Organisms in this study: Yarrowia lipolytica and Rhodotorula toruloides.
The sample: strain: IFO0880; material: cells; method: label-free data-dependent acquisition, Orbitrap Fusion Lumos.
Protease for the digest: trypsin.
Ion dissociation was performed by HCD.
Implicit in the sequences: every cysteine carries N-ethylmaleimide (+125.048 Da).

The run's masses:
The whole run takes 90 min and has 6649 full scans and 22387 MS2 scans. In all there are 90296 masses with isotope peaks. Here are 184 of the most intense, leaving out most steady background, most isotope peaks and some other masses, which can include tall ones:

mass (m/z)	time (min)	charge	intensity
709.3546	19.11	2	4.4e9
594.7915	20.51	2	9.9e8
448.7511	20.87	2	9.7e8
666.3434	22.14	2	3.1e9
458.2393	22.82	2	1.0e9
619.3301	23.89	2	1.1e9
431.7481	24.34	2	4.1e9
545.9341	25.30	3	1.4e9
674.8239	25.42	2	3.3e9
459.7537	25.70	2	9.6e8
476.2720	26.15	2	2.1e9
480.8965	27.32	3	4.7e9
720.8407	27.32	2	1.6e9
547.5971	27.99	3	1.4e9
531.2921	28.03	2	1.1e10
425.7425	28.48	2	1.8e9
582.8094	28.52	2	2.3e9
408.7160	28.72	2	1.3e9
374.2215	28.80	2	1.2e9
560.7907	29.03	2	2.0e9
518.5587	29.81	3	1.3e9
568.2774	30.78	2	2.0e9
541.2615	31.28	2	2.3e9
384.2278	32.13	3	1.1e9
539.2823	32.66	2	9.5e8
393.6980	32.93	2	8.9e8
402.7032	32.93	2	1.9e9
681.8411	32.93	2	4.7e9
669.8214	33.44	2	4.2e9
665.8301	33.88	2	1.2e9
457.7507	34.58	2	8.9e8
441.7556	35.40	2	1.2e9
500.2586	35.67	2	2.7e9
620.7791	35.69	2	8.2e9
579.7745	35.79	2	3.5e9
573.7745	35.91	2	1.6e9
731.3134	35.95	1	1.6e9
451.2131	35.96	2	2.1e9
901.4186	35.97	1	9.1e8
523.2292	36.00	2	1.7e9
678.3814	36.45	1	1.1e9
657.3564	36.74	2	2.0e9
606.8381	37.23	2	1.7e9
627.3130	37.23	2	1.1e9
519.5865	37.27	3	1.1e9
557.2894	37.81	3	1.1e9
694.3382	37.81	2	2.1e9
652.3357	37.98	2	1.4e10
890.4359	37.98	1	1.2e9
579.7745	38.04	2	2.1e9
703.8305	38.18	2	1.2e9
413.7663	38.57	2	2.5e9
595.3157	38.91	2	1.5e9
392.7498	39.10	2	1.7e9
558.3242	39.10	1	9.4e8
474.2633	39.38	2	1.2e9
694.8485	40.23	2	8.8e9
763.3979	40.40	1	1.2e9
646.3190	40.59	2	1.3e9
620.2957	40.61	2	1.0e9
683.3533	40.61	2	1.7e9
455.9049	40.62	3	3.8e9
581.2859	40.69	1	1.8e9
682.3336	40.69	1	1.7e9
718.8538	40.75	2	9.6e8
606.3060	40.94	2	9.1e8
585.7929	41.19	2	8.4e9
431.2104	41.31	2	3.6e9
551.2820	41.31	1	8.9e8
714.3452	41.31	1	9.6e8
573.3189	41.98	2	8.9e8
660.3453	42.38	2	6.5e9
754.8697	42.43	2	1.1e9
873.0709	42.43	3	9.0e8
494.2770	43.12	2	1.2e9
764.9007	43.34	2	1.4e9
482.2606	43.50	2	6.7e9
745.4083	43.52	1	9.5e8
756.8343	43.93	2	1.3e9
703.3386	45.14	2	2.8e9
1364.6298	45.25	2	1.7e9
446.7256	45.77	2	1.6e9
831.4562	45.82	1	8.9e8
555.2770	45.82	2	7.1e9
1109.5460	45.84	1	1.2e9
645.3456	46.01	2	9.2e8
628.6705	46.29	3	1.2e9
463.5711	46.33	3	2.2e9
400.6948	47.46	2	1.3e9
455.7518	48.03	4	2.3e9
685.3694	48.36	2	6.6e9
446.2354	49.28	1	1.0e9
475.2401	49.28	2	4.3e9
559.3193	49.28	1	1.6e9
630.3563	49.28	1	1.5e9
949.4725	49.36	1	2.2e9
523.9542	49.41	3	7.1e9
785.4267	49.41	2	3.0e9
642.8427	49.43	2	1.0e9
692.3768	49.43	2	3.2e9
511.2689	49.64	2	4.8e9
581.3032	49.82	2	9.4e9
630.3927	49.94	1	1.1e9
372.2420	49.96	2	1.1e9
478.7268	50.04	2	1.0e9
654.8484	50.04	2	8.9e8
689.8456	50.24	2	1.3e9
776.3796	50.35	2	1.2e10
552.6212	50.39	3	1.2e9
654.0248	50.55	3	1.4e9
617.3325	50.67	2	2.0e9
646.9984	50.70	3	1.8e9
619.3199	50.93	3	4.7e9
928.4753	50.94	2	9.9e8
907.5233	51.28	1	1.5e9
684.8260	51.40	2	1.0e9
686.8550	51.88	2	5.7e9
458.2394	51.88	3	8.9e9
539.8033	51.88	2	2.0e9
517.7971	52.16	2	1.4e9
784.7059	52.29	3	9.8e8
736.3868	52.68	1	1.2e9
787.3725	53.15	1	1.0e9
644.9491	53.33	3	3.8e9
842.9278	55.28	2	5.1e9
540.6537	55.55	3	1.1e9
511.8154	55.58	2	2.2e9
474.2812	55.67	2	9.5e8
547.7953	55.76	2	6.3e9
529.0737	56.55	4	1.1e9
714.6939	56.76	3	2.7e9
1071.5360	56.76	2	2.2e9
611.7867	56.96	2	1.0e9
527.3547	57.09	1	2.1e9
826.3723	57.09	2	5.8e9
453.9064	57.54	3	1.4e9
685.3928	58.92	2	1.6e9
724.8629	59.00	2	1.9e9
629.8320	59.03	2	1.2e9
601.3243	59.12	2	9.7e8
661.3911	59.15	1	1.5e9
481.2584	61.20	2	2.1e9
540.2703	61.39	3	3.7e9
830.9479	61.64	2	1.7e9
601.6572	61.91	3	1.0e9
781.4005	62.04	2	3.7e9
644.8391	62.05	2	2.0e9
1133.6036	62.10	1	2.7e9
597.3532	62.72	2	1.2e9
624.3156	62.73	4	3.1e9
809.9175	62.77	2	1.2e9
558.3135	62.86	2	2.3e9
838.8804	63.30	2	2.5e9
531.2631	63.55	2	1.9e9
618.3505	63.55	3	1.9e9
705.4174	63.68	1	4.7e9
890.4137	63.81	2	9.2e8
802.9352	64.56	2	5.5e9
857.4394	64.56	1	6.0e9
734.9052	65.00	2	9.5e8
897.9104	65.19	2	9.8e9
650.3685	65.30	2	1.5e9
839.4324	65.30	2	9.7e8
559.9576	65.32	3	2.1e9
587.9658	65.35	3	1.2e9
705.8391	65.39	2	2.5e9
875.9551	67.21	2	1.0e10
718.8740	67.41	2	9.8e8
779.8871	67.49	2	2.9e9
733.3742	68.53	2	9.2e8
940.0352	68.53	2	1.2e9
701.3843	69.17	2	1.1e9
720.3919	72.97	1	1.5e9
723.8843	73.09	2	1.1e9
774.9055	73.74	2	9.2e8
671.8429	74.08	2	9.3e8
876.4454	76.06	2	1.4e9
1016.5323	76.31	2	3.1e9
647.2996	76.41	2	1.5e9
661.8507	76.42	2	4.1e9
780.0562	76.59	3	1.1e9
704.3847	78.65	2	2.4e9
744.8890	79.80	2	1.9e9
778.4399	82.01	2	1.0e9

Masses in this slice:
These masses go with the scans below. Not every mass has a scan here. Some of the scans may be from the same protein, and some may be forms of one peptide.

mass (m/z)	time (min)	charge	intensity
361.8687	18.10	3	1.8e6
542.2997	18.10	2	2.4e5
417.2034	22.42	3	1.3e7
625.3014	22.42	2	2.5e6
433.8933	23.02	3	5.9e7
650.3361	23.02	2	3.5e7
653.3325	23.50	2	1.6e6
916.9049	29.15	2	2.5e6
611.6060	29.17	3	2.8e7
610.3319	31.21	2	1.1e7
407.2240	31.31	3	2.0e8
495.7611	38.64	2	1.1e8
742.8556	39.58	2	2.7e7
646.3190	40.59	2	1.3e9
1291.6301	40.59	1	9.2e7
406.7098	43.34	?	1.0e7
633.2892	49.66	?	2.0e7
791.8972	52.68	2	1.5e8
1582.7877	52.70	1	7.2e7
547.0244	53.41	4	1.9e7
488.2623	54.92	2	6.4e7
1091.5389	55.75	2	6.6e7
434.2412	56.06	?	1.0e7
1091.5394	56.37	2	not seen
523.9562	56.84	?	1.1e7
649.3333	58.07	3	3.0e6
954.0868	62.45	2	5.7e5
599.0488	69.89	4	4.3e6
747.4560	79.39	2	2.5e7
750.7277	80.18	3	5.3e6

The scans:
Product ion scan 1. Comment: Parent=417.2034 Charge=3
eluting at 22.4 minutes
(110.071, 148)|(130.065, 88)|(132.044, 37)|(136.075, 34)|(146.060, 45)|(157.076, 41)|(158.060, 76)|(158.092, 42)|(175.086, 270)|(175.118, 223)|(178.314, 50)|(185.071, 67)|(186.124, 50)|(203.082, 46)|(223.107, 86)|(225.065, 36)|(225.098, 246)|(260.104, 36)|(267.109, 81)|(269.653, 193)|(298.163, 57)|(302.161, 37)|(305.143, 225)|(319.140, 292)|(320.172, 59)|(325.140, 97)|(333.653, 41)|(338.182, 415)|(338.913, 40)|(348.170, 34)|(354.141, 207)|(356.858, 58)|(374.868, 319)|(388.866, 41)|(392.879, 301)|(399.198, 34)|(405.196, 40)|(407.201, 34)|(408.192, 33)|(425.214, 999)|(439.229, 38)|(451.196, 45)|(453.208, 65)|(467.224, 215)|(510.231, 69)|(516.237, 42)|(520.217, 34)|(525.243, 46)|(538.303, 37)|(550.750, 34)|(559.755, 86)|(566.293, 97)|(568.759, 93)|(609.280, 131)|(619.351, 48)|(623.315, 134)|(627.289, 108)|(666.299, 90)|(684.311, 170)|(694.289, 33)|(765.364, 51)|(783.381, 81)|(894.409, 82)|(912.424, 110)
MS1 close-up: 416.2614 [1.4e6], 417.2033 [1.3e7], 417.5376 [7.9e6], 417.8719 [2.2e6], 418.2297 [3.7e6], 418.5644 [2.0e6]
Identified fragments:
175.118 y1 +R
425.214 y3 +SY
627.289 y4 +W[Oxidation]
684.311 y5 +G
783.381 y6 +V
525.243 y8++ +HE
568.759 y9++ +S
338.182 b3 +LSH
467.224 b4 +E
566.293 b5 +V
623.315 b6 +G
912.424 b8 +W[Oxidation]S
158.092 y1-NH3
407.201 y3-H2O
408.192 y3-NH3
609.280 y4-H2O
305.143 y4-H2O++
666.299 y5-H2O
333.653 y5-H2O++
765.364 y6-H2O
516.237 y8-H2O++
559.755 y9-H2O++
320.172 b3-H2O
894.409 b8-H2O
439.229 a4
538.303 a5
225.098 internal SH
260.104 internal GW[Oxidation]
267.109 internal HE
354.141 internal SHE
453.208 internal SHEV
110.071 imm. H
136.075 imm. Y
Top hit: LSHEVGW[Oxidation]SYR [75%]; alternatively something unlisted [25%]
Protein: 60S ribosomal protein l16 (Rt10032_c16g5625, A0A511KMK3), if the peptide is right

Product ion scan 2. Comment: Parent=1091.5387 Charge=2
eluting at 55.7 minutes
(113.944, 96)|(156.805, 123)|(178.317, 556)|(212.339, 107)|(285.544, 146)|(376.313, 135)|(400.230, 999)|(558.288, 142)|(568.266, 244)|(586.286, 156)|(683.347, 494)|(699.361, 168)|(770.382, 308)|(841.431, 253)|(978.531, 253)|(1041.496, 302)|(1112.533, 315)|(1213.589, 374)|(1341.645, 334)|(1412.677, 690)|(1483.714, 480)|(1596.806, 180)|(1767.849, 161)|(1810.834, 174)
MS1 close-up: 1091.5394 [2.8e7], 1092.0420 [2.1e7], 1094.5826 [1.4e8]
Identified fragments:
400.230 y3 +PQR
683.347 y6 +PAD
770.382 y7 +S
1041.496 y10 +AEA
1112.533 y11 +A
1213.589 y12 +T
1483.714 y15 +AAQ
586.286 b6
699.361 b7 +L
841.431 b9 +AA
1341.645 b14
1412.677 b15 +A
1596.806 b17 +SP
568.266 b6-H2O
558.288 a6
Top hit: SLADQALAAQTAAEASPADPQR [99%]
Protein: Smarcc1 protein (FGENESH: predicted gene_6.185, A0A0K3CFQ6)

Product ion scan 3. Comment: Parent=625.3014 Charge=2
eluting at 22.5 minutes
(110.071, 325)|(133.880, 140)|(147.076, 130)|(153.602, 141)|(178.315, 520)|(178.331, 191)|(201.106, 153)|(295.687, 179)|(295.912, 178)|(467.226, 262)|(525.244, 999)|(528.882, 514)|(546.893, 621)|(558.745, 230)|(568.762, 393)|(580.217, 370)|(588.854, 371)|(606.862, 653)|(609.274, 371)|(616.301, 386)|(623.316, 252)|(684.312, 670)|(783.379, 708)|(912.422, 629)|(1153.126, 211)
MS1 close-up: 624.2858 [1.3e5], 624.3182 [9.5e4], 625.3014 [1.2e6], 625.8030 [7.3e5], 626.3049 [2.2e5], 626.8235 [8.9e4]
Identified fragments:
684.312 y5
783.379 y6 +V
525.244 y8++ +HE
568.762 y9++ +S
467.226 b4
623.316 b6 +VG
912.422 b8 +W[Oxidation]S
609.274 y4-H2O
616.301 precursor-H2O++
110.071 imm. H
Top hit: LSHEVGW[Oxidation]SYR [70%]; alternatively something unlisted [30%]
Protein: 60S ribosomal protein l16 (Rt10032_c16g5625, A0A511KMK3), if the peptide is right

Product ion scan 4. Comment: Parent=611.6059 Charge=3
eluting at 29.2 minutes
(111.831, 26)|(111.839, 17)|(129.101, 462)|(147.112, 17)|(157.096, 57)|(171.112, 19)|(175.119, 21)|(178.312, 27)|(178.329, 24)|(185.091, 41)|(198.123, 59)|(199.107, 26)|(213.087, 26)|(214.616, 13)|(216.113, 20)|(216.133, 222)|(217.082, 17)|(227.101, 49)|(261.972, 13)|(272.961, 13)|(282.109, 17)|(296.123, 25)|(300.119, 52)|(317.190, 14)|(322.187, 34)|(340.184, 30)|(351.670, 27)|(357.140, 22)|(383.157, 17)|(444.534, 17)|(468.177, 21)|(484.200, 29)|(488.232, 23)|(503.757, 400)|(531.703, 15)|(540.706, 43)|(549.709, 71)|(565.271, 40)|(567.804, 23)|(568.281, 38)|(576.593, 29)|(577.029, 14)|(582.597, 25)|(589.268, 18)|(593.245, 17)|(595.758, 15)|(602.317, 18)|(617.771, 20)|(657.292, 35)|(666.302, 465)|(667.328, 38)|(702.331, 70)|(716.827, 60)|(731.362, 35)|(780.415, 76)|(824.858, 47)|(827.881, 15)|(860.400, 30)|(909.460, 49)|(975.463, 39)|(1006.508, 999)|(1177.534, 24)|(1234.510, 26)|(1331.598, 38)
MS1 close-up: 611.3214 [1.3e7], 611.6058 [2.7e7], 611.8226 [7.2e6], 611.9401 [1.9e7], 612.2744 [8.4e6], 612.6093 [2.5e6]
Identified fragments:
175.119 y1 +R
322.187 y2 +F
565.271 y4 +NE
702.331 y5 +H
351.670 y5++
975.463 y8 +SSV
488.232 y8++
1177.534 y10 +SD
589.268 y10++
617.771 y11++ +G
1331.598 y12 +P
666.302 y12++
716.827 y13++ +T
824.858 y15++ +DT
582.597 y16+++ +P
185.091 b2 +SP
300.119 b3 +D
657.292 y12-H2O++
282.109 b3-H2O
383.157 b4-H2O
484.200 b5-H2O
157.096 a2
357.140 internal PGSD
Top hit: SPDTTPGSDSSVHNEFR [99%]
Protein: histidine kinase (FGENESH: predicted gene_2.255, A0A0K3C9L4)
Further peaks fit a co-eluting peptide: SKPELVEYEK/2 at m/z 611.32, with y1 147.112, b2 216.133, y5 667.328, y6 780.415, y7 909.460, y8 1006.508

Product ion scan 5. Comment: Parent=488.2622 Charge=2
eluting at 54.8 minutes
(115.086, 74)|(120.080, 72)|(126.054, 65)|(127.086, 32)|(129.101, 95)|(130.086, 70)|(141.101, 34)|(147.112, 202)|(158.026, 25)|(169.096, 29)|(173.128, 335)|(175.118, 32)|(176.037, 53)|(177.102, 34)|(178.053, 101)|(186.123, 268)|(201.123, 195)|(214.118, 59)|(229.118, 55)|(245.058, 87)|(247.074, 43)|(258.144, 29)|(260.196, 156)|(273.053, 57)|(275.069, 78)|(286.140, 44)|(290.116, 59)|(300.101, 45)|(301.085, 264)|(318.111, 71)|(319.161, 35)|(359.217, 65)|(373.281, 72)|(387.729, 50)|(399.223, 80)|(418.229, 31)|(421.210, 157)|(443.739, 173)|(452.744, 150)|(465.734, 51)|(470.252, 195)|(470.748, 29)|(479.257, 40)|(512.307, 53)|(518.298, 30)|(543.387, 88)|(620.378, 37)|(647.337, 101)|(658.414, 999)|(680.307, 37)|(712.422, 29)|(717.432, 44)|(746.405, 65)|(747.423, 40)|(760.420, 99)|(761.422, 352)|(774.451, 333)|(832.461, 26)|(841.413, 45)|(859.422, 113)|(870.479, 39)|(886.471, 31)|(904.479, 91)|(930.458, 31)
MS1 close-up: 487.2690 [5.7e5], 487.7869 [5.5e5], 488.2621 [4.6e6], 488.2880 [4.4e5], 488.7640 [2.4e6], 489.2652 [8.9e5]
Identified fragments: no ion series assigned
Top hit: unidentified

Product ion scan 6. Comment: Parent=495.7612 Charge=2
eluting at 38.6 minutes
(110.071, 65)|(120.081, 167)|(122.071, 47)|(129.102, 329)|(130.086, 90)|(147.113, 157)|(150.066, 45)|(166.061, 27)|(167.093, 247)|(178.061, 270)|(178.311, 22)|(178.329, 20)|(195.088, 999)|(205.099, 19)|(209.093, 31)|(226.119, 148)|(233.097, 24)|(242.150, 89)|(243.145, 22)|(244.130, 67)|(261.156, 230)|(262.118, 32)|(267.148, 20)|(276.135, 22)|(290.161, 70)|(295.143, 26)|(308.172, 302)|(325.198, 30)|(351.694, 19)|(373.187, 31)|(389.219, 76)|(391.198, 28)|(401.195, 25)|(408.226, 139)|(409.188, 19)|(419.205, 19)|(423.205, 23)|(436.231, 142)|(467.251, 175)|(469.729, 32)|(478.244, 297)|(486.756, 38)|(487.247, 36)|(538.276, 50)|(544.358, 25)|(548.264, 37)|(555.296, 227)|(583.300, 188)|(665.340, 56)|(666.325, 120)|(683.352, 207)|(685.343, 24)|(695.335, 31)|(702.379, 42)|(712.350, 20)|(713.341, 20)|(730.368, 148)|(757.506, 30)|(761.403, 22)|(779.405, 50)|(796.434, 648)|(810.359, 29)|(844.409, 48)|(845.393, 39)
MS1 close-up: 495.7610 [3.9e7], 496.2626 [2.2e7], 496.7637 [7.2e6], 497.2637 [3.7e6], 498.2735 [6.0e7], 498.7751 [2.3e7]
Identified fragments:
147.113 y1 +K
261.156 y2 +N
408.226 y3 +F
555.296 y4 +F
683.352 y5 +Q
796.434 y6 +L
467.251 y7++ +H
195.088 b2 +GH
308.172 b3 +L
436.231 b4 +Q
583.300 b5 +F
730.368 b6 +F
844.409 b7 +N
129.102 y1-H2O
130.086 y1-NH3
243.145 y2-H2O
244.130 y2-NH3
391.198 y3-NH3
666.325 y5-NH3
779.405 y6-NH3
290.161 b3-H2O
419.205 b4-NH3
712.350 b6-H2O
713.341 b6-NH3
167.093 a2
486.756 precursor-H2O++
487.247 precursor-NH3++
242.150 internal LQ
262.118 internal FN
267.148 internal FF-CO
276.135 internal QF
295.143 internal FF
389.219 internal LQF
409.188 internal FFN
423.205 internal QFF
110.071 imm. H
120.081 imm. F
Top hit: GHLQFFNK [99%]
Protein: RHTO0S30e00826g1_1 (RHTO0S_30e00826g, A0A061BIA6)

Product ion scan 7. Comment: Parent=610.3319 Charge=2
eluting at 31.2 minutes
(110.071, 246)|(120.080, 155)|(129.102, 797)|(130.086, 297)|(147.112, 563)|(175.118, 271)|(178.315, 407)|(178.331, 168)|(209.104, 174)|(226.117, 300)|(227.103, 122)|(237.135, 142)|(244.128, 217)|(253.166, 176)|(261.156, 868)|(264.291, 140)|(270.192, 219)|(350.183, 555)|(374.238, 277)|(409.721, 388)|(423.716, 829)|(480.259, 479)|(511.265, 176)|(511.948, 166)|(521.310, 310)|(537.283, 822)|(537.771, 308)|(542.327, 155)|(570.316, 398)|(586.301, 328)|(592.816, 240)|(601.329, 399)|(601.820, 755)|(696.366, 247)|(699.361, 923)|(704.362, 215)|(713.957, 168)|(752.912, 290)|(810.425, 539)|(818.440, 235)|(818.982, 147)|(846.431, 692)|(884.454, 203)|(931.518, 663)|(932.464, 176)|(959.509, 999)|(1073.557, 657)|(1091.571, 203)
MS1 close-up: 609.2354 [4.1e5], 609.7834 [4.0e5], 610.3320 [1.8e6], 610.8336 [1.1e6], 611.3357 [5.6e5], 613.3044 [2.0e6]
Identified fragments:
147.112 y1 +K
261.156 y2 +N
374.238 y3 +L
521.310 y4 +F
270.192 b2 +LR
570.316 b4 +YH
699.361 b5 +E
350.183 b5++
846.431 b6 +F
423.716 b6++
959.509 b7 +L
480.259 b7++
1073.557 b8 +N
537.283 b8++
129.102 y1-H2O
130.086 y1-NH3
244.128 y2-NH3
932.464 y7-H2O
253.166 b2-NH3
931.518 a7
601.329 precursor-H2O++
601.820 precursor-NH3++
110.071 imm. H
120.080 imm. F
Top hit: LRYHEFLNK [98%]
Protein: 60S ribosomal protein l16 (Rt10032_c16g5625, A0A511KMK3)

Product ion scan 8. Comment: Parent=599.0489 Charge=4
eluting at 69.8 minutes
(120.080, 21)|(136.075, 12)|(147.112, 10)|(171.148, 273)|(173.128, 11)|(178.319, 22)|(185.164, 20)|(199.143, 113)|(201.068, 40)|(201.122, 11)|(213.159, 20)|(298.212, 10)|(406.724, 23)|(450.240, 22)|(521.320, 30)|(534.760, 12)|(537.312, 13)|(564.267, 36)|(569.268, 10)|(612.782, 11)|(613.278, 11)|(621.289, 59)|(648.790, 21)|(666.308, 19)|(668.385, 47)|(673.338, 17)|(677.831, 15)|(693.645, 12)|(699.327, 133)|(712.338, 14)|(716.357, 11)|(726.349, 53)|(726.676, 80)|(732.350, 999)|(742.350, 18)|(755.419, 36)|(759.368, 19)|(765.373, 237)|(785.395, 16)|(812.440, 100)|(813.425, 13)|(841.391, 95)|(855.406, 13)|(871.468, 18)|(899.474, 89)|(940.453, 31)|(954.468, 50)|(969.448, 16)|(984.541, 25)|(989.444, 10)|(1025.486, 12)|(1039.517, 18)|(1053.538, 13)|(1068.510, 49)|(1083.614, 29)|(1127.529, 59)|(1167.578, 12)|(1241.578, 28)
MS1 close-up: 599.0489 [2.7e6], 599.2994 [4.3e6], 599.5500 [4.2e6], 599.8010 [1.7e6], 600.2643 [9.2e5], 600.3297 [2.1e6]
Identified fragments:
147.112 y1 +K
521.320 y4 +FRA
668.385 y5 +F
755.419 y6 +S
812.440 y7 +G
406.724 y7++
899.474 y8 +S
450.240 y8++
1127.529 y9 +C
564.267 y9++
1241.578 y10 +N
621.289 y10++
677.831 y11++ +I
742.350 y12++ +E
666.308 y15+++ +RCE
699.327 y16+++ +V
732.350 y17+++ +V
765.373 y18+++ +V
199.143 b2 +VV
298.212 b3 +V
1039.517 b8
201.122 y2-NH3
612.782 y10-NH3++
171.148 a2
613.278 internal VRCE
120.080 imm. F
Top hit: VVVVRCEEINCSGSFFRAK [99%]
Protein: 60S ribosomal protein l16 (Rt10032_c16g5625, A0A511KMK3)

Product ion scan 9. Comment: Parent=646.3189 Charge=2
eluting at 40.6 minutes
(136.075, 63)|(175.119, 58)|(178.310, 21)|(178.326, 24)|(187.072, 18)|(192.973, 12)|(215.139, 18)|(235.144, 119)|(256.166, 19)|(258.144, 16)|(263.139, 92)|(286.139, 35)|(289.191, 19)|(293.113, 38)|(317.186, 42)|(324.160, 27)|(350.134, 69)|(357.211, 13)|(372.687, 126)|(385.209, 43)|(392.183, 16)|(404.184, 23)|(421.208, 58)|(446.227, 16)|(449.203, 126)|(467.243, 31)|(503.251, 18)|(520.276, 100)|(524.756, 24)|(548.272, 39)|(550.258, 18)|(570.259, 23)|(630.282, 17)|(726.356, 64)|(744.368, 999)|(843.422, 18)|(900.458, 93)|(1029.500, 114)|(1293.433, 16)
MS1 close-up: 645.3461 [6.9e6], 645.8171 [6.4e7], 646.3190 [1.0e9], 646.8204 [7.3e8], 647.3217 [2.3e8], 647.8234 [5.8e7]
Identified fragments:
175.119 y1 +R
550.258 y4 +PYD
324.160 y5++ +P
744.368 y6 +P
372.687 y6++
900.458 y8 +GV
1029.500 y9 +E
263.139 b2 +VY
392.183 b3 +E
449.203 b4 +G
548.272 b5 +V
630.282 y5-NH3
726.356 y6-H2O
235.144 a2
421.208 a4
520.276 a5
187.072 internal EG
286.139 internal EGV
293.113 internal YE
350.134 internal YEG
570.259 internal PPPYD
136.075 imm. Y
Top hit: VYEGVPPPYDR [99%]
Protein: 60S ribosomal protein l16 (Rt10032_c16g5625, A0A511KMK3)

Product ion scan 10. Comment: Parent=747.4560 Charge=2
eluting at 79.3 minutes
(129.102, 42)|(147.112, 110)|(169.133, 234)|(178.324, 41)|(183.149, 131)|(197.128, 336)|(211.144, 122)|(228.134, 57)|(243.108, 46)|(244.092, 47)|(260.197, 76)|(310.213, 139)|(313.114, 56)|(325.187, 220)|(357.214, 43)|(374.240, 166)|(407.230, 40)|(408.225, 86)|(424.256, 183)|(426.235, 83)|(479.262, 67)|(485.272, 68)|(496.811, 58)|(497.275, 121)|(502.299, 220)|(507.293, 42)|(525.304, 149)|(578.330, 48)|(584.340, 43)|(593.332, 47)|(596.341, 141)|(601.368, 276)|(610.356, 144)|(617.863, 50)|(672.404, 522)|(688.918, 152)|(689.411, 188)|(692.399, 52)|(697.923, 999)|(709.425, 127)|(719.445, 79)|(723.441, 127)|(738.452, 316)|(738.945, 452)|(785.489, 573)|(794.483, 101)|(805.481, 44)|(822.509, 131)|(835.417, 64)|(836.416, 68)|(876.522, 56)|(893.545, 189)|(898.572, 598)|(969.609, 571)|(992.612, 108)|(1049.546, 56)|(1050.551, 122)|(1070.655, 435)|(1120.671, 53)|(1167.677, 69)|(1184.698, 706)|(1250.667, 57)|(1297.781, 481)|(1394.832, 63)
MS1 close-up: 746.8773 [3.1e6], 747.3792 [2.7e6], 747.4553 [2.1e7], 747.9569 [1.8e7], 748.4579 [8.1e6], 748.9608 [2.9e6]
Identified fragments:
147.112 y1 +K
260.197 y2 +L
374.240 y3 +N
502.299 y4 +Q
601.368 y5 +V
672.404 y6 +A
785.489 y7 +L
898.572 y8 +L
969.609 y9 +A
1070.655 y10 +T
1184.698 y11 +N
1297.781 y12 +L
1394.832 y13 +P
697.923 y13++
197.128 b2 +VP
310.213 b3 +L
424.256 b4 +N
525.304 b5 +T
596.341 b6 +A
709.425 b7 +L
822.509 b8 +L
893.545 b9 +A
992.612 b10 +V
1120.671 b11 +Q
129.102 y1-H2O
357.214 y3-NH3
485.272 y4-NH3
584.340 y5-NH3
1167.677 y11-NH3
688.918 y13-H2O++
689.411 y13-NH3++
407.230 b4-NH3
507.293 b5-H2O
578.330 b6-H2O
692.399 b7-NH3
805.481 b8-NH3
876.522 b9-NH3
169.133 a2
738.452 precursor-H2O++
738.945 precursor-NH3++
183.149 internal PL-CO
211.144 internal PL
228.134 internal LN
243.108 internal QN
325.187 internal PLN
426.235 internal PLNT
497.275 internal PLNTA
610.356 internal PLNTAL
Top hit: VPLNTALLAVQNLK [99%]
Protein: histidine kinase (FGENESH: predicted gene_2.255, A0A0K3C9L4)

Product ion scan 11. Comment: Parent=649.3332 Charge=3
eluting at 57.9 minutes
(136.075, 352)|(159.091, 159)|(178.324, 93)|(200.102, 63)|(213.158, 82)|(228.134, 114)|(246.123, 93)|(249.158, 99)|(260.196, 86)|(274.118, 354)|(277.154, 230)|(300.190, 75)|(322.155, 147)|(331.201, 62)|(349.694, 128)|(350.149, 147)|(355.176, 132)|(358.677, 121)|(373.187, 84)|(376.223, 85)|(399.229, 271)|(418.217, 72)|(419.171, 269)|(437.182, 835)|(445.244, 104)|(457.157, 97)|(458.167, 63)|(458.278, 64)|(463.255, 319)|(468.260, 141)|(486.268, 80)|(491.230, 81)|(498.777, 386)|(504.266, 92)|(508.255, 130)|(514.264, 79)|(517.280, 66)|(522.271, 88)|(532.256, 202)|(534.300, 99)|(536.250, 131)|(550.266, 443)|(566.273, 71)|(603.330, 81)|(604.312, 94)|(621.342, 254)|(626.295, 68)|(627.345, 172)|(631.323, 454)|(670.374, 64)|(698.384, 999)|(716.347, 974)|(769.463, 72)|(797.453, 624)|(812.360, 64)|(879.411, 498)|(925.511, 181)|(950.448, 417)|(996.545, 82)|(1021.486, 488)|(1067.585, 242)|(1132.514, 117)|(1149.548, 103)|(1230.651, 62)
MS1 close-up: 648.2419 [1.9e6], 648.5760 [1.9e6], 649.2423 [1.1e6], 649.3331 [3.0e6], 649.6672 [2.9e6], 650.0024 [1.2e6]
Identified fragments:
260.196 y2 +LK
504.266 y4 +ED
716.347 y6 +PD
358.677 y6++
879.411 y7 +Y
950.448 y8 +A
1021.486 y9 +A
1149.548 y10 +Q
514.264 b4
627.345 b5 +L
698.384 b6 +A
349.694 b6++
797.453 b7 +V
399.229 b7++
925.511 b8 +Q
463.255 b8++
996.545 b9 +A
498.777 b9++
1067.585 b10 +A
534.300 b10++
1230.651 b11 +Y
1132.514 y10-NH3
566.273 y10-H2O++
486.268 a4
769.463 a7
200.102 internal QA
228.134 internal VQ
457.157 internal PDED
136.075 imm. Y
Top hit: RIDELAVQAAYPDEDLK [99%]
Protein: histidine kinase (FGENESH: predicted gene_2.255, A0A0K3C9L4)

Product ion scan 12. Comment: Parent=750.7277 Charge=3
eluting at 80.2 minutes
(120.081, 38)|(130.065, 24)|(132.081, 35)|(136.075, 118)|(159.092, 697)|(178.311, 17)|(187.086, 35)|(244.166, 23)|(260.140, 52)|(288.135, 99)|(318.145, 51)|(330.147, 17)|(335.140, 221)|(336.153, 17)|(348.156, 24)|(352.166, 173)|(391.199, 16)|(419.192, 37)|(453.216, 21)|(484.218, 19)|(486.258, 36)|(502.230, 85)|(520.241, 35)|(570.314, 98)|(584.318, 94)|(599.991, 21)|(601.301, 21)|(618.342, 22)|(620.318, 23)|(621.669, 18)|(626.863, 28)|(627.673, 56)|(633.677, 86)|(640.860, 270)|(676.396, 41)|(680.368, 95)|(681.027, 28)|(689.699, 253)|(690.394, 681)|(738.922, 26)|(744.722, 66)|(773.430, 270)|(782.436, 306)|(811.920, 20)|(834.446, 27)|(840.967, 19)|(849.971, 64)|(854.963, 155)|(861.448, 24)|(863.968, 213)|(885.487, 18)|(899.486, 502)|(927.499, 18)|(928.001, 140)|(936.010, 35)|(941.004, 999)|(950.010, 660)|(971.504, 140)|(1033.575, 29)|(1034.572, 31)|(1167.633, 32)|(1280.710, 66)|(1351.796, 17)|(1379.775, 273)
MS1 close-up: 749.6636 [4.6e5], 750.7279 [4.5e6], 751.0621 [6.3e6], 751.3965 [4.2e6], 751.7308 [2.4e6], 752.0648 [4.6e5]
Identified fragments:
352.166 y2 +WF
453.216 y3 +T
834.446 b7
971.504 b8 +H
486.258 b8++
1167.633 b10 +PV
584.318 b10++
1280.710 b11 +I
640.860 b11++
1379.775 b12 +V
690.394 b12++
738.922 b13++ +P
782.436 b14++ +S
863.968 b15++ +Y
899.486 b16++ +A
950.010 b17++ +T
773.430 b14-H2O++
854.963 b15-H2O++
941.004 b17-H2O++
744.722 precursor-H2O+++
260.140 internal TW-CO
288.135 internal TW
318.145 internal YAT-H2O
330.147 internal PSY-H2O
336.153 internal YAT
348.156 internal PSY
419.192 internal PSYA
520.241 internal PSYAT
120.081 imm. F
136.075 imm. Y
159.092 imm. W
Top hit: RYLATQTHPVIVPSYATWF [99%]
Protein: Smarcc1 protein (FGENESH: predicted gene_6.185, A0A0K3CFQ6)

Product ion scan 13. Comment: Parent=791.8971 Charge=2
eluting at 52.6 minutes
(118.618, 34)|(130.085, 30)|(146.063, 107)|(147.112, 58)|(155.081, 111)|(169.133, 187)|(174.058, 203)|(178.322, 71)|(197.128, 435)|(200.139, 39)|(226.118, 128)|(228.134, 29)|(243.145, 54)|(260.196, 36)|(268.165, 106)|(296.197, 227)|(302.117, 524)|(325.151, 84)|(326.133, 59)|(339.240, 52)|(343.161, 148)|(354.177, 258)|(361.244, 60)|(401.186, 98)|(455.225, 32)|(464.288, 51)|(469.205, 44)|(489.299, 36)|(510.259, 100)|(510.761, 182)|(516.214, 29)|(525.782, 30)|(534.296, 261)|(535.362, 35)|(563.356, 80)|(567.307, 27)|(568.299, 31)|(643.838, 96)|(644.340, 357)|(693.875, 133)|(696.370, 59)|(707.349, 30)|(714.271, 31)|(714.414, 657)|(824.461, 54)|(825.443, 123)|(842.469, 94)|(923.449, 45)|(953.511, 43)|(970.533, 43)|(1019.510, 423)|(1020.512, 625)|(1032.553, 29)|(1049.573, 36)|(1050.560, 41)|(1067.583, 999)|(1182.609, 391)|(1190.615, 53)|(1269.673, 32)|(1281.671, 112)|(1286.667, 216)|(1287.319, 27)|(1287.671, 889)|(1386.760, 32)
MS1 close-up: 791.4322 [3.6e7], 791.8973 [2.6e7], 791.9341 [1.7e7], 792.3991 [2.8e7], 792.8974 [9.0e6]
Identified fragments:
147.112 y1 +K
260.196 y2 +L
361.244 y3 +T
489.299 y4 +Q
714.414 y6 +PQ
842.469 y7 +Q
970.533 y8 +Q
1067.583 y9 +P
534.296 y9++
1182.609 y10 +D
1281.671 y11 +V
174.058 b1 +[Acetyl]-M
302.117 b2 +Q
401.186 b3 +V
516.214 b4 +D
130.085 y1-NH3
824.461 y7-H2O
825.443 y7-NH3
953.511 y8-NH3
1049.573 y9-H2O
1050.560 y9-NH3
525.782 y9-NH3++
696.370 y12-H2O++
146.063 a1
200.139 internal QV-CO
226.118 internal PQ
228.134 internal QV
343.161 internal QVD
354.177 internal PQQ
455.225 internal PQQT
469.205 internal DPQQ
707.349 internal PQQPQQ
Top hit: [Acetyl]-MQVDPQQPQQTLK [99%]
Protein: Smarcc1 protein (FGENESH: predicted gene_6.185, A0A0K3CFQ6)

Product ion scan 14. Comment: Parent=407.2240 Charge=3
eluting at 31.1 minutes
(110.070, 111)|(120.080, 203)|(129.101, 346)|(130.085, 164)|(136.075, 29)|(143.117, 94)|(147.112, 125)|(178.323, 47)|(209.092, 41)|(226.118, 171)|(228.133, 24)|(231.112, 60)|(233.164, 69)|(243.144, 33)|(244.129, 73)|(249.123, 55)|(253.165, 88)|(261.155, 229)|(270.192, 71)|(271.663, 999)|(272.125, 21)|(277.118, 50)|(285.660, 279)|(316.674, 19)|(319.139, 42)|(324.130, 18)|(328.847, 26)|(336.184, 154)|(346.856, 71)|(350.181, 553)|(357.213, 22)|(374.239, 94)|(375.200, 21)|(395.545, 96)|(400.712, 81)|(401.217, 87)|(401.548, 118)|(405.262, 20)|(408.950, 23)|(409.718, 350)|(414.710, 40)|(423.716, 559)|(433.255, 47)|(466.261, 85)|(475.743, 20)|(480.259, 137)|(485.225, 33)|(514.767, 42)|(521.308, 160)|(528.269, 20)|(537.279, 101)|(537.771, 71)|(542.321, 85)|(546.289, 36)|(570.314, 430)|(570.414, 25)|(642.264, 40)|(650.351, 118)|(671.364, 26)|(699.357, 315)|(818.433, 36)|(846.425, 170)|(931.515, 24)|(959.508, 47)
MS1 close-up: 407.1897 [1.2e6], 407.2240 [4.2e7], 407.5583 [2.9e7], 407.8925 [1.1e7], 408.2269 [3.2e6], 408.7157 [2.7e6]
Same neutral mass as scan 7, at another charge and at about the same time. Shared peaks include scan 7's b6++, b7, b7++, b8++, y1, y2, y3 and y4.
Identified fragments:
147.112 y1 +K
261.155 y2 +N
374.239 y3 +L
521.308 y4 +F
650.351 y5 +E
475.743 y7++ +YH
270.192 b2 +LR
433.255 b3 +Y
570.314 b4 +H
285.660 b4++
699.357 b5 +E
350.181 b5++
846.425 b6 +F
423.716 b6++
959.508 b7 +L
480.259 b7++
537.279 b8++ +N
129.101 y1-H2O
130.085 y1-NH3
243.144 y2-H2O
244.129 y2-NH3
357.213 y3-NH3
316.674 y5-H2O++
253.165 b2-NH3
414.710 b6-H2O++
528.269 b8-H2O++
405.262 a3
542.321 a4
671.364 a5
818.433 a6
931.515 a7
401.217 precursor-H2O+++
401.548 precursor-NH3+++
228.133 internal LN
249.123 internal EF-CO
277.118 internal EF
375.200 internal FLN
110.070 imm. H
120.080 imm. F
136.075 imm. Y
Top hit: LRYHEFLNK [99%]
Protein: 60S ribosomal protein l16 (Rt10032_c16g5625, A0A511KMK3)

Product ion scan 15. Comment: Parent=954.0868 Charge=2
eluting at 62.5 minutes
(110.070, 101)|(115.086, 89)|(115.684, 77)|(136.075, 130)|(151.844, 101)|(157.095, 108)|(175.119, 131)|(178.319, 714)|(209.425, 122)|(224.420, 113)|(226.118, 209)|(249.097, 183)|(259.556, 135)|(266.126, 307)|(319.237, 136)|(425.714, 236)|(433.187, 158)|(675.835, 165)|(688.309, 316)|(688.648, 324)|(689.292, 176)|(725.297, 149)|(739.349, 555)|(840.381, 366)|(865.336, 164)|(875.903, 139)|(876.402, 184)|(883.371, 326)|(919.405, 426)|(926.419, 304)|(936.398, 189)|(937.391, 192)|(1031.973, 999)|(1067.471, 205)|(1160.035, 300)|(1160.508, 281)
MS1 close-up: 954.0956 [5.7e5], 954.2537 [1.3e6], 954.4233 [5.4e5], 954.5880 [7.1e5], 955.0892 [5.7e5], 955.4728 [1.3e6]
Identified fragments: no ion series assigned
Top hit: not identified

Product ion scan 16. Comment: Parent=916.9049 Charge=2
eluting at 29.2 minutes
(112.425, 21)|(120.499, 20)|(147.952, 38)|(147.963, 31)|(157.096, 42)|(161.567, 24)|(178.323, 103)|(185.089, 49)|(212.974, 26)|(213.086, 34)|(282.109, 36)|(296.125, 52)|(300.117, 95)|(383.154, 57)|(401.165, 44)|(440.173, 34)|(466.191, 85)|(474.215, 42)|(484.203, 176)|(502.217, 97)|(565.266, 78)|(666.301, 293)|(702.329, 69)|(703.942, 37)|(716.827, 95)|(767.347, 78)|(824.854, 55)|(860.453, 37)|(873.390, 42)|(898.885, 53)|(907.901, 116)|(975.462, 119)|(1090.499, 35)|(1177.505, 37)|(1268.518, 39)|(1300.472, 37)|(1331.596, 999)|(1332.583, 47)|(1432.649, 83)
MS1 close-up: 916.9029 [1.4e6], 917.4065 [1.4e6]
The same neutral mass as scan 4, at another charge and at about the same time. The peaks in common include scan 4's b3, y4, y5, y8, y12, y12++, y13++ and y15++.
Identified fragments:
565.266 y4
702.329 y5 +H
975.462 y8 +SSV
1090.499 y9 +D
1177.505 y10 +S
1331.596 y12 +PG
666.301 y12++
1432.649 y13 +T
716.827 y13++
767.347 y14++ +T
824.854 y15++ +D
873.390 y16++ +P
185.089 b2 +SP
300.117 b3 +D
401.165 b4 +T
502.217 b5 +T
1268.518 b13
282.109 b3-H2O
383.154 b4-H2O
484.203 b5-H2O
157.096 a2
474.215 a5
907.901 precursor-H2O++
213.086 internal PD
Top hit: SPDTTPGSDSSVHNEFR [99%]
Protein: histidine kinase (FGENESH: predicted gene_2.255, A0A0K3C9L4)

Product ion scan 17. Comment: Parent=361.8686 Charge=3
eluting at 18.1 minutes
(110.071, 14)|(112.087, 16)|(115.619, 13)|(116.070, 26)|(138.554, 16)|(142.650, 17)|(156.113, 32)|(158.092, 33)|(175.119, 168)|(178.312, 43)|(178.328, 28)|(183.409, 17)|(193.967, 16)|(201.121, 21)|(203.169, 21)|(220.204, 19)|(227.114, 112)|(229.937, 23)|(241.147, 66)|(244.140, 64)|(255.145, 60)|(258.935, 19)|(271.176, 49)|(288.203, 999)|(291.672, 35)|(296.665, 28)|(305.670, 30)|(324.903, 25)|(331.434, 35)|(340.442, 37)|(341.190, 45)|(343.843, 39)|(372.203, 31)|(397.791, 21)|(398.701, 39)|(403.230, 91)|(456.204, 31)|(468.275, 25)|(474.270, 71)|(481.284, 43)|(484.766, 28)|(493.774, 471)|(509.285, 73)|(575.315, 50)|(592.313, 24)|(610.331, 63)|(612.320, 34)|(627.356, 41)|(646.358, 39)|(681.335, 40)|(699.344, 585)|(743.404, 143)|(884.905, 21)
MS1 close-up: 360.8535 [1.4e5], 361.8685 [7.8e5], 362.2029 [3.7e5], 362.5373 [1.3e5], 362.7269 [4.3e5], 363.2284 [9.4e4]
Identified fragments:
175.119 y1 +R
288.203 y2 +I
403.230 y3 +D
474.270 y4 +A
575.315 y5 +T
646.358 y6 +A
743.404 y7 +P
372.203 y7++
493.774 y9++ +SR
341.190 b3 +PSR
509.285 b5 +PA
255.145 b5++
610.331 b6 +T
305.670 b6++
398.701 b8++ +AD
158.092 y1-NH3
271.176 y2-NH3
484.766 y9-H2O++
592.313 b6-H2O
296.665 b6-H2O++
481.284 a5
244.140 internal SR
112.087 imm. R-NH3
Top hit: PSRPATADIR [99%]
Protein: Smarcc1 protein (FGENESH: predicted gene_6.185, A0A0K3CFQ6)

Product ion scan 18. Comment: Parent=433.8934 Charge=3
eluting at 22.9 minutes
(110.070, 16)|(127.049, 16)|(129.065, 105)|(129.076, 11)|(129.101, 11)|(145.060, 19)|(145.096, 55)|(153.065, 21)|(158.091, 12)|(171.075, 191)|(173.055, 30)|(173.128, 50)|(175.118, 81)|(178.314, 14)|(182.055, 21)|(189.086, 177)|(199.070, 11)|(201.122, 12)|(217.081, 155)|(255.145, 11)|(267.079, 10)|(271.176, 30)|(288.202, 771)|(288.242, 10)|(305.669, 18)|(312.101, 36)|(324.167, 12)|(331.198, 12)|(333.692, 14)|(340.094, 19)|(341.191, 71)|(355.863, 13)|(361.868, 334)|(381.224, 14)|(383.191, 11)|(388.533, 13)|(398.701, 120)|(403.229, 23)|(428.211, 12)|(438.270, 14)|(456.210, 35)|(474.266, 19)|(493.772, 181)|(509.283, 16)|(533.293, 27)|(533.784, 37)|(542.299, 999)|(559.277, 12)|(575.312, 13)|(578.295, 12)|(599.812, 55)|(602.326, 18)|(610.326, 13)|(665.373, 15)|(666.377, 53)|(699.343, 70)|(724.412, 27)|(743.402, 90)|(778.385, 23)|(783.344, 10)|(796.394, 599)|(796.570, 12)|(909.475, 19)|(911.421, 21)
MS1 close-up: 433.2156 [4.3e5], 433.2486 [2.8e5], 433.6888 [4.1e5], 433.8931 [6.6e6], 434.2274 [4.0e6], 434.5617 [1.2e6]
Relative to scan 17, this peptide measures about 216.07 Da heavier. Shared peaks include that scan's y1, y2, y3, y4, y5, y7 and y9++.
Identified fragments:
175.118 y1 +R
288.202 y2 +I
403.229 y3 +D
474.266 y4 +A
575.312 y5 +T
743.402 y7 +PA
493.772 y9++ +SR
542.299 y10++ +P
361.868 y10+++
599.812 y11++ +D
217.081 b2 +TD
158.091 y1-NH3
271.176 y2-NH3
533.293 y10-H2O++
533.784 y10-NH3++
199.070 b2-H2O
189.086 a2
341.191 internal PSR
456.210 internal PATAD
509.283 internal PSRPA
610.326 internal PSRPAT
Top hit: TDPSRPATADIR [99%]
Protein: Smarcc1 protein (FGENESH: predicted gene_6.185, A0A0K3CFQ6)

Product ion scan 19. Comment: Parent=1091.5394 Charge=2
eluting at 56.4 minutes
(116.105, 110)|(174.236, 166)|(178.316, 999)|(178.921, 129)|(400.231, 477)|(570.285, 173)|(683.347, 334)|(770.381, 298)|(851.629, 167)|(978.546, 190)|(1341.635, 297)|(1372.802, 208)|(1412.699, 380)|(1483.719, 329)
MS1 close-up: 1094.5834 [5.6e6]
Same precursor as scan 2. Recurring here: that scan's b15, y3, y6, y7 and y15.
Identified fragments:
400.231 y3 +PQR
683.347 y6 +PAD
770.381 y7 +S
1341.635 y13
1483.719 y15 +AA
1412.699 b15
Top hit: SLADQALAAQTAAEASPADPQR [60%]; alternatively something unlisted [40%]
Protein: Smarcc1 protein (FGENESH: predicted gene_6.185, A0A0K3CFQ6), if the peptide is right

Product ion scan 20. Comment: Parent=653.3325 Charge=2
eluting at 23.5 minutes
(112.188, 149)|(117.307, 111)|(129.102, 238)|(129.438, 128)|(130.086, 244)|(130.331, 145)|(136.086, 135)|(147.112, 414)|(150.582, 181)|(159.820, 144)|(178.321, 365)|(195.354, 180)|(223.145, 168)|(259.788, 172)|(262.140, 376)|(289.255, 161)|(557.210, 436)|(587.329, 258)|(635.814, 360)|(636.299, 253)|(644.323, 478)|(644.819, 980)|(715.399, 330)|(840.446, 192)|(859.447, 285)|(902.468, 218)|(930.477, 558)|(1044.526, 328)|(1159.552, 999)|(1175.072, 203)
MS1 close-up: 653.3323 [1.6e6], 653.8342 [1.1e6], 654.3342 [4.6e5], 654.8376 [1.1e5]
Identified fragments:
147.112 y1 +K
262.140 y2 +D
587.329 b5
715.399 b6 +Q
859.447 b8 +GS
930.477 b9 +A
1044.526 b10 +N
1159.552 b11 +D
129.102 y1-H2O
130.086 y1-NH3
644.323 precursor-H2O++
644.819 precursor-NH3++
Top hit: RLSVMQGSANDK [95%]
Protein: Uncharacterized protein (FGENESH: predicted gene_7.132, A0A0K3CL04)

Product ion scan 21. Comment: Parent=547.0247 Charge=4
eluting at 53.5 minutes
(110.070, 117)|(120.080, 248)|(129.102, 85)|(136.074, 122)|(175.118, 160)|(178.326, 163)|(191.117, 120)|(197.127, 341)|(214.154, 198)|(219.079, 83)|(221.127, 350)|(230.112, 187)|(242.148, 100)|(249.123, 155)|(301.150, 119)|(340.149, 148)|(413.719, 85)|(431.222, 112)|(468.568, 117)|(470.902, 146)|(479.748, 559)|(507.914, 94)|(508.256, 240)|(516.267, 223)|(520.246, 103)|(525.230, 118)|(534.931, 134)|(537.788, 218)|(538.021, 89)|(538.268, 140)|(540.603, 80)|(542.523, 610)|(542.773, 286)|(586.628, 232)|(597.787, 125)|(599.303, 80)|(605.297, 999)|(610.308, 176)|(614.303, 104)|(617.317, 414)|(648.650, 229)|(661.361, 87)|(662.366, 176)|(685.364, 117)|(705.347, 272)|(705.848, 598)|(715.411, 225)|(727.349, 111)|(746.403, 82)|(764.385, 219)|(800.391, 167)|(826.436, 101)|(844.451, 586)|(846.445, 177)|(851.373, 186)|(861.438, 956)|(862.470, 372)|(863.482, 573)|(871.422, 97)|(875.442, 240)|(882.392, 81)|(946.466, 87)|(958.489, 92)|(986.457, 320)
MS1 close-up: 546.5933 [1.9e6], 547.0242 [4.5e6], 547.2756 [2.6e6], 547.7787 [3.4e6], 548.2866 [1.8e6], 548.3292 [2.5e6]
Identified fragments:
175.118 y1 +R
516.267 y4 +GHF
617.317 y5 +T
764.385 y6 +F
861.438 y7 +P
431.222 y7++
958.489 y8 +P
479.748 y8++
508.256 y9++ +G
586.628 y16+++
610.308 y17+++ +A
648.650 y18+++ +D
242.148 b2 +QI
614.303 b12++
599.303 y5-H2O
340.149 b3-NH3
525.230 b5-H2O
520.246 b10-H2O++
605.297 b12-H2O++
214.154 a2
542.523 precursor-H2O++++
542.773 precursor-NH3++++
221.127 internal FT-CO
249.123 internal FT
110.070 imm. H
120.080 imm. F
Top hit: QIDADSRPSSLGPPFTGHFR [99%]
Protein: Smarcc1 protein (FGENESH: predicted gene_6.185, A0A0K3CFQ6)

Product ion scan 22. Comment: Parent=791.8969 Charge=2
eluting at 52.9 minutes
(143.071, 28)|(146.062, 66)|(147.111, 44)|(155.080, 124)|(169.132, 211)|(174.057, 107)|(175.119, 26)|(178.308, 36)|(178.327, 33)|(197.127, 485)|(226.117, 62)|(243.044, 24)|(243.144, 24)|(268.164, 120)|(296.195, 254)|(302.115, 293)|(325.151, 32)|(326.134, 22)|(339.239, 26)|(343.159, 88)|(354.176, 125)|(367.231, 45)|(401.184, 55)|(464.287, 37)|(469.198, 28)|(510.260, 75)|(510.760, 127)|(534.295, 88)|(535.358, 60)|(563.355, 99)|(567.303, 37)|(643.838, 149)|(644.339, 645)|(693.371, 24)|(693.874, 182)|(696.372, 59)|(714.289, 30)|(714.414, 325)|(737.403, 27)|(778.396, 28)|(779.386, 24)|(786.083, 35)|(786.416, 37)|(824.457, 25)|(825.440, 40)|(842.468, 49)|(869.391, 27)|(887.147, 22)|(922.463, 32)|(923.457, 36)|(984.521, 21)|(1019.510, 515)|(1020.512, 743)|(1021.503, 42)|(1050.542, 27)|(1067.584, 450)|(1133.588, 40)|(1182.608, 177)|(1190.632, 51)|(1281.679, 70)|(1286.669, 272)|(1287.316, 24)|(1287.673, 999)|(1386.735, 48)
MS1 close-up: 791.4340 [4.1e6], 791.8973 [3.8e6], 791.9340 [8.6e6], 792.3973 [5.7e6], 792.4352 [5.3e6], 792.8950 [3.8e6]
Same precursor as scan 13 and at about the same time. Recurring here: scan 13's b3, y1, y6, y7, y9, y9++, y10 and y11.
Identified fragments:
147.111 y1 +K
714.414 y6
842.468 y7 +Q
1067.584 y9 +PQ
534.295 y9++
1182.608 y10 +D
1281.679 y11 +V
174.057 b1 +[Acetyl]-M
302.115 b2 +Q
401.184 b3 +V
869.391 b7
824.457 y7-H2O
825.440 y7-NH3
1050.542 y9-NH3
696.372 y12-H2O++
146.062 a1
343.159 internal QVD
354.176 internal PQQ
Top hit: [Acetyl]-MQVDPQQPQQTLK [99%]
Protein: Smarcc1 protein (FGENESH: predicted gene_6.185, A0A0K3CFQ6)

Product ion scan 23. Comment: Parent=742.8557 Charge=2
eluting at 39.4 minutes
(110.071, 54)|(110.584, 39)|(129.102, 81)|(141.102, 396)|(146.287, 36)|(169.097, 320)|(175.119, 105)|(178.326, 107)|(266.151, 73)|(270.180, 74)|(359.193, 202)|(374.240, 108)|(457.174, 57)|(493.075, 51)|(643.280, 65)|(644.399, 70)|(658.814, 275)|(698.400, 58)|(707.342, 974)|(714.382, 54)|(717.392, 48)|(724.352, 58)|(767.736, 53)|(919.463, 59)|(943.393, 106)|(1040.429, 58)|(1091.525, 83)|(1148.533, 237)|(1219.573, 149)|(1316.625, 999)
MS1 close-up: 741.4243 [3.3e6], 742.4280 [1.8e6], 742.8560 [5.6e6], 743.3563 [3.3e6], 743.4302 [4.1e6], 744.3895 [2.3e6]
Identified fragments:
374.240 y4
717.392 y7 +EVD
919.463 y9 +AM
1148.533 y12 +GGD
1219.573 y13 +A
1316.625 y14 +P
658.814 y14++
707.342 y15++ +P
169.097 b2 +AP
266.151 b3 +P
129.102 y1-H2O
141.102 a2
Top hit: APPAGGDAMEVDGAVK [90%]
Protein: Smarcc1 protein (FGENESH: predicted gene_6.185, A0A0K3CFQ6)

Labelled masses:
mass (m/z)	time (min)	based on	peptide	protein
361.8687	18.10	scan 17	PSRPATADIR	Smarcc1 protein (A0A0K3CFQ6)
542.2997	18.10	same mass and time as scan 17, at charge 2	PSRPATADIR	Smarcc1 protein (A0A0K3CFQ6)
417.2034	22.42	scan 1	LSHEVGW[Oxidation]SYR (uncertain)	60S ribosomal protein l16 (A0A511KMK3), if the peptide is right
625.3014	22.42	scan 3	LSHEVGW[Oxidation]SYR (uncertain)	60S ribosomal protein l16 (A0A511KMK3), if the peptide is right
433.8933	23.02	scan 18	TDPSRPATADIR	Smarcc1 protein (A0A0K3CFQ6)
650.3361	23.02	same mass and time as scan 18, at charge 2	TDPSRPATADIR	Smarcc1 protein (A0A0K3CFQ6)
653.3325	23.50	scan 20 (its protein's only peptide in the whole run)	RLSVMQGSANDK	Uncharacterized protein (A0A0K3CL04) (rests on one peptide)
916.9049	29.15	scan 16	SPDTTPGSDSSVHNEFR	histidine kinase (A0A0K3C9L4)
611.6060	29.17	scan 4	SPDTTPGSDSSVHNEFR	histidine kinase (A0A0K3C9L4)
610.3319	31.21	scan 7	LRYHEFLNK	60S ribosomal protein l16 (A0A511KMK3)
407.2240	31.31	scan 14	LRYHEFLNK	60S ribosomal protein l16 (A0A511KMK3)
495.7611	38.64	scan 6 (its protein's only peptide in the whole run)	GHLQFFNK	RHTO0S30e00826g1_1 (A0A061BIA6) (rests on one peptide)
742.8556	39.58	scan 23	APPAGGDAMEVDGAVK	Smarcc1 protein (A0A0K3CFQ6)
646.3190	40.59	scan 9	VYEGVPPPYDR	60S ribosomal protein l16 (A0A511KMK3)
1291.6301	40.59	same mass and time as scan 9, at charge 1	VYEGVPPPYDR	60S ribosomal protein l16 (A0A511KMK3)
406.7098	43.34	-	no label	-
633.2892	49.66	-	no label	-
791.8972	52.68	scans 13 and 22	[Acetyl]-MQVDPQQPQQTLK	Smarcc1 protein (A0A0K3CFQ6)
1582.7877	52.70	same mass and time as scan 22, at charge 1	[Acetyl]-MQVDPQQPQQTLK	Smarcc1 protein (A0A0K3CFQ6)
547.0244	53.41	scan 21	QIDADSRPSSLGPPFTGHFR	Smarcc1 protein (A0A0K3CFQ6)
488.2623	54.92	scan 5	no label	-
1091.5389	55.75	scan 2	SLADQALAAQTAAEASPADPQR	Smarcc1 protein (A0A0K3CFQ6)
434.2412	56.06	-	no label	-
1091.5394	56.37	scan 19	SLADQALAAQTAAEASPADPQR (uncertain)	Smarcc1 protein (A0A0K3CFQ6), if the peptide is right
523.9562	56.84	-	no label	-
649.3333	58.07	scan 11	RIDELAVQAAYPDEDLK	histidine kinase (A0A0K3C9L4)
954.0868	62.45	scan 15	no label	-
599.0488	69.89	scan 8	VVVVRCEEINCSGSFFRAK	60S ribosomal protein l16 (A0A511KMK3)
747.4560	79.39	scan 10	VPLNTALLAVQNLK	histidine kinase (A0A0K3C9L4)
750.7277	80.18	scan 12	RYLATQTHPVIVPSYATWF	Smarcc1 protein (A0A0K3CFQ6)

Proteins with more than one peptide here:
- Scans 2, 12, 13, 17, 18, 21, 22 and 23: 7 peptides of Smarcc1 protein (FGENESH: predicted gene_6.185, A0A0K3CFQ6). These scans cover residues 1-13, 93-111, 191-210, 245-256, 264-285 and 459-474 of its 643 residues. Scan 19 may belong here too.
- Scans 4, 10, 11 and 16: 3 peptides of histidine kinase (FGENESH: predicted gene_2.255, A0A0K3C9L4). These scans cover residues 442-455, 536-552 and 752-768 of its 1143 residues.
- Scans 7, 8, 9 and 14: 3 peptides of 60S ribosomal protein l16 (Rt10032_c16g5625, A0A511KMK3). These scans cover residues 41-59, 71-79 and 124-134 of its 220 residues. Scans 1 and 3 may belong here too.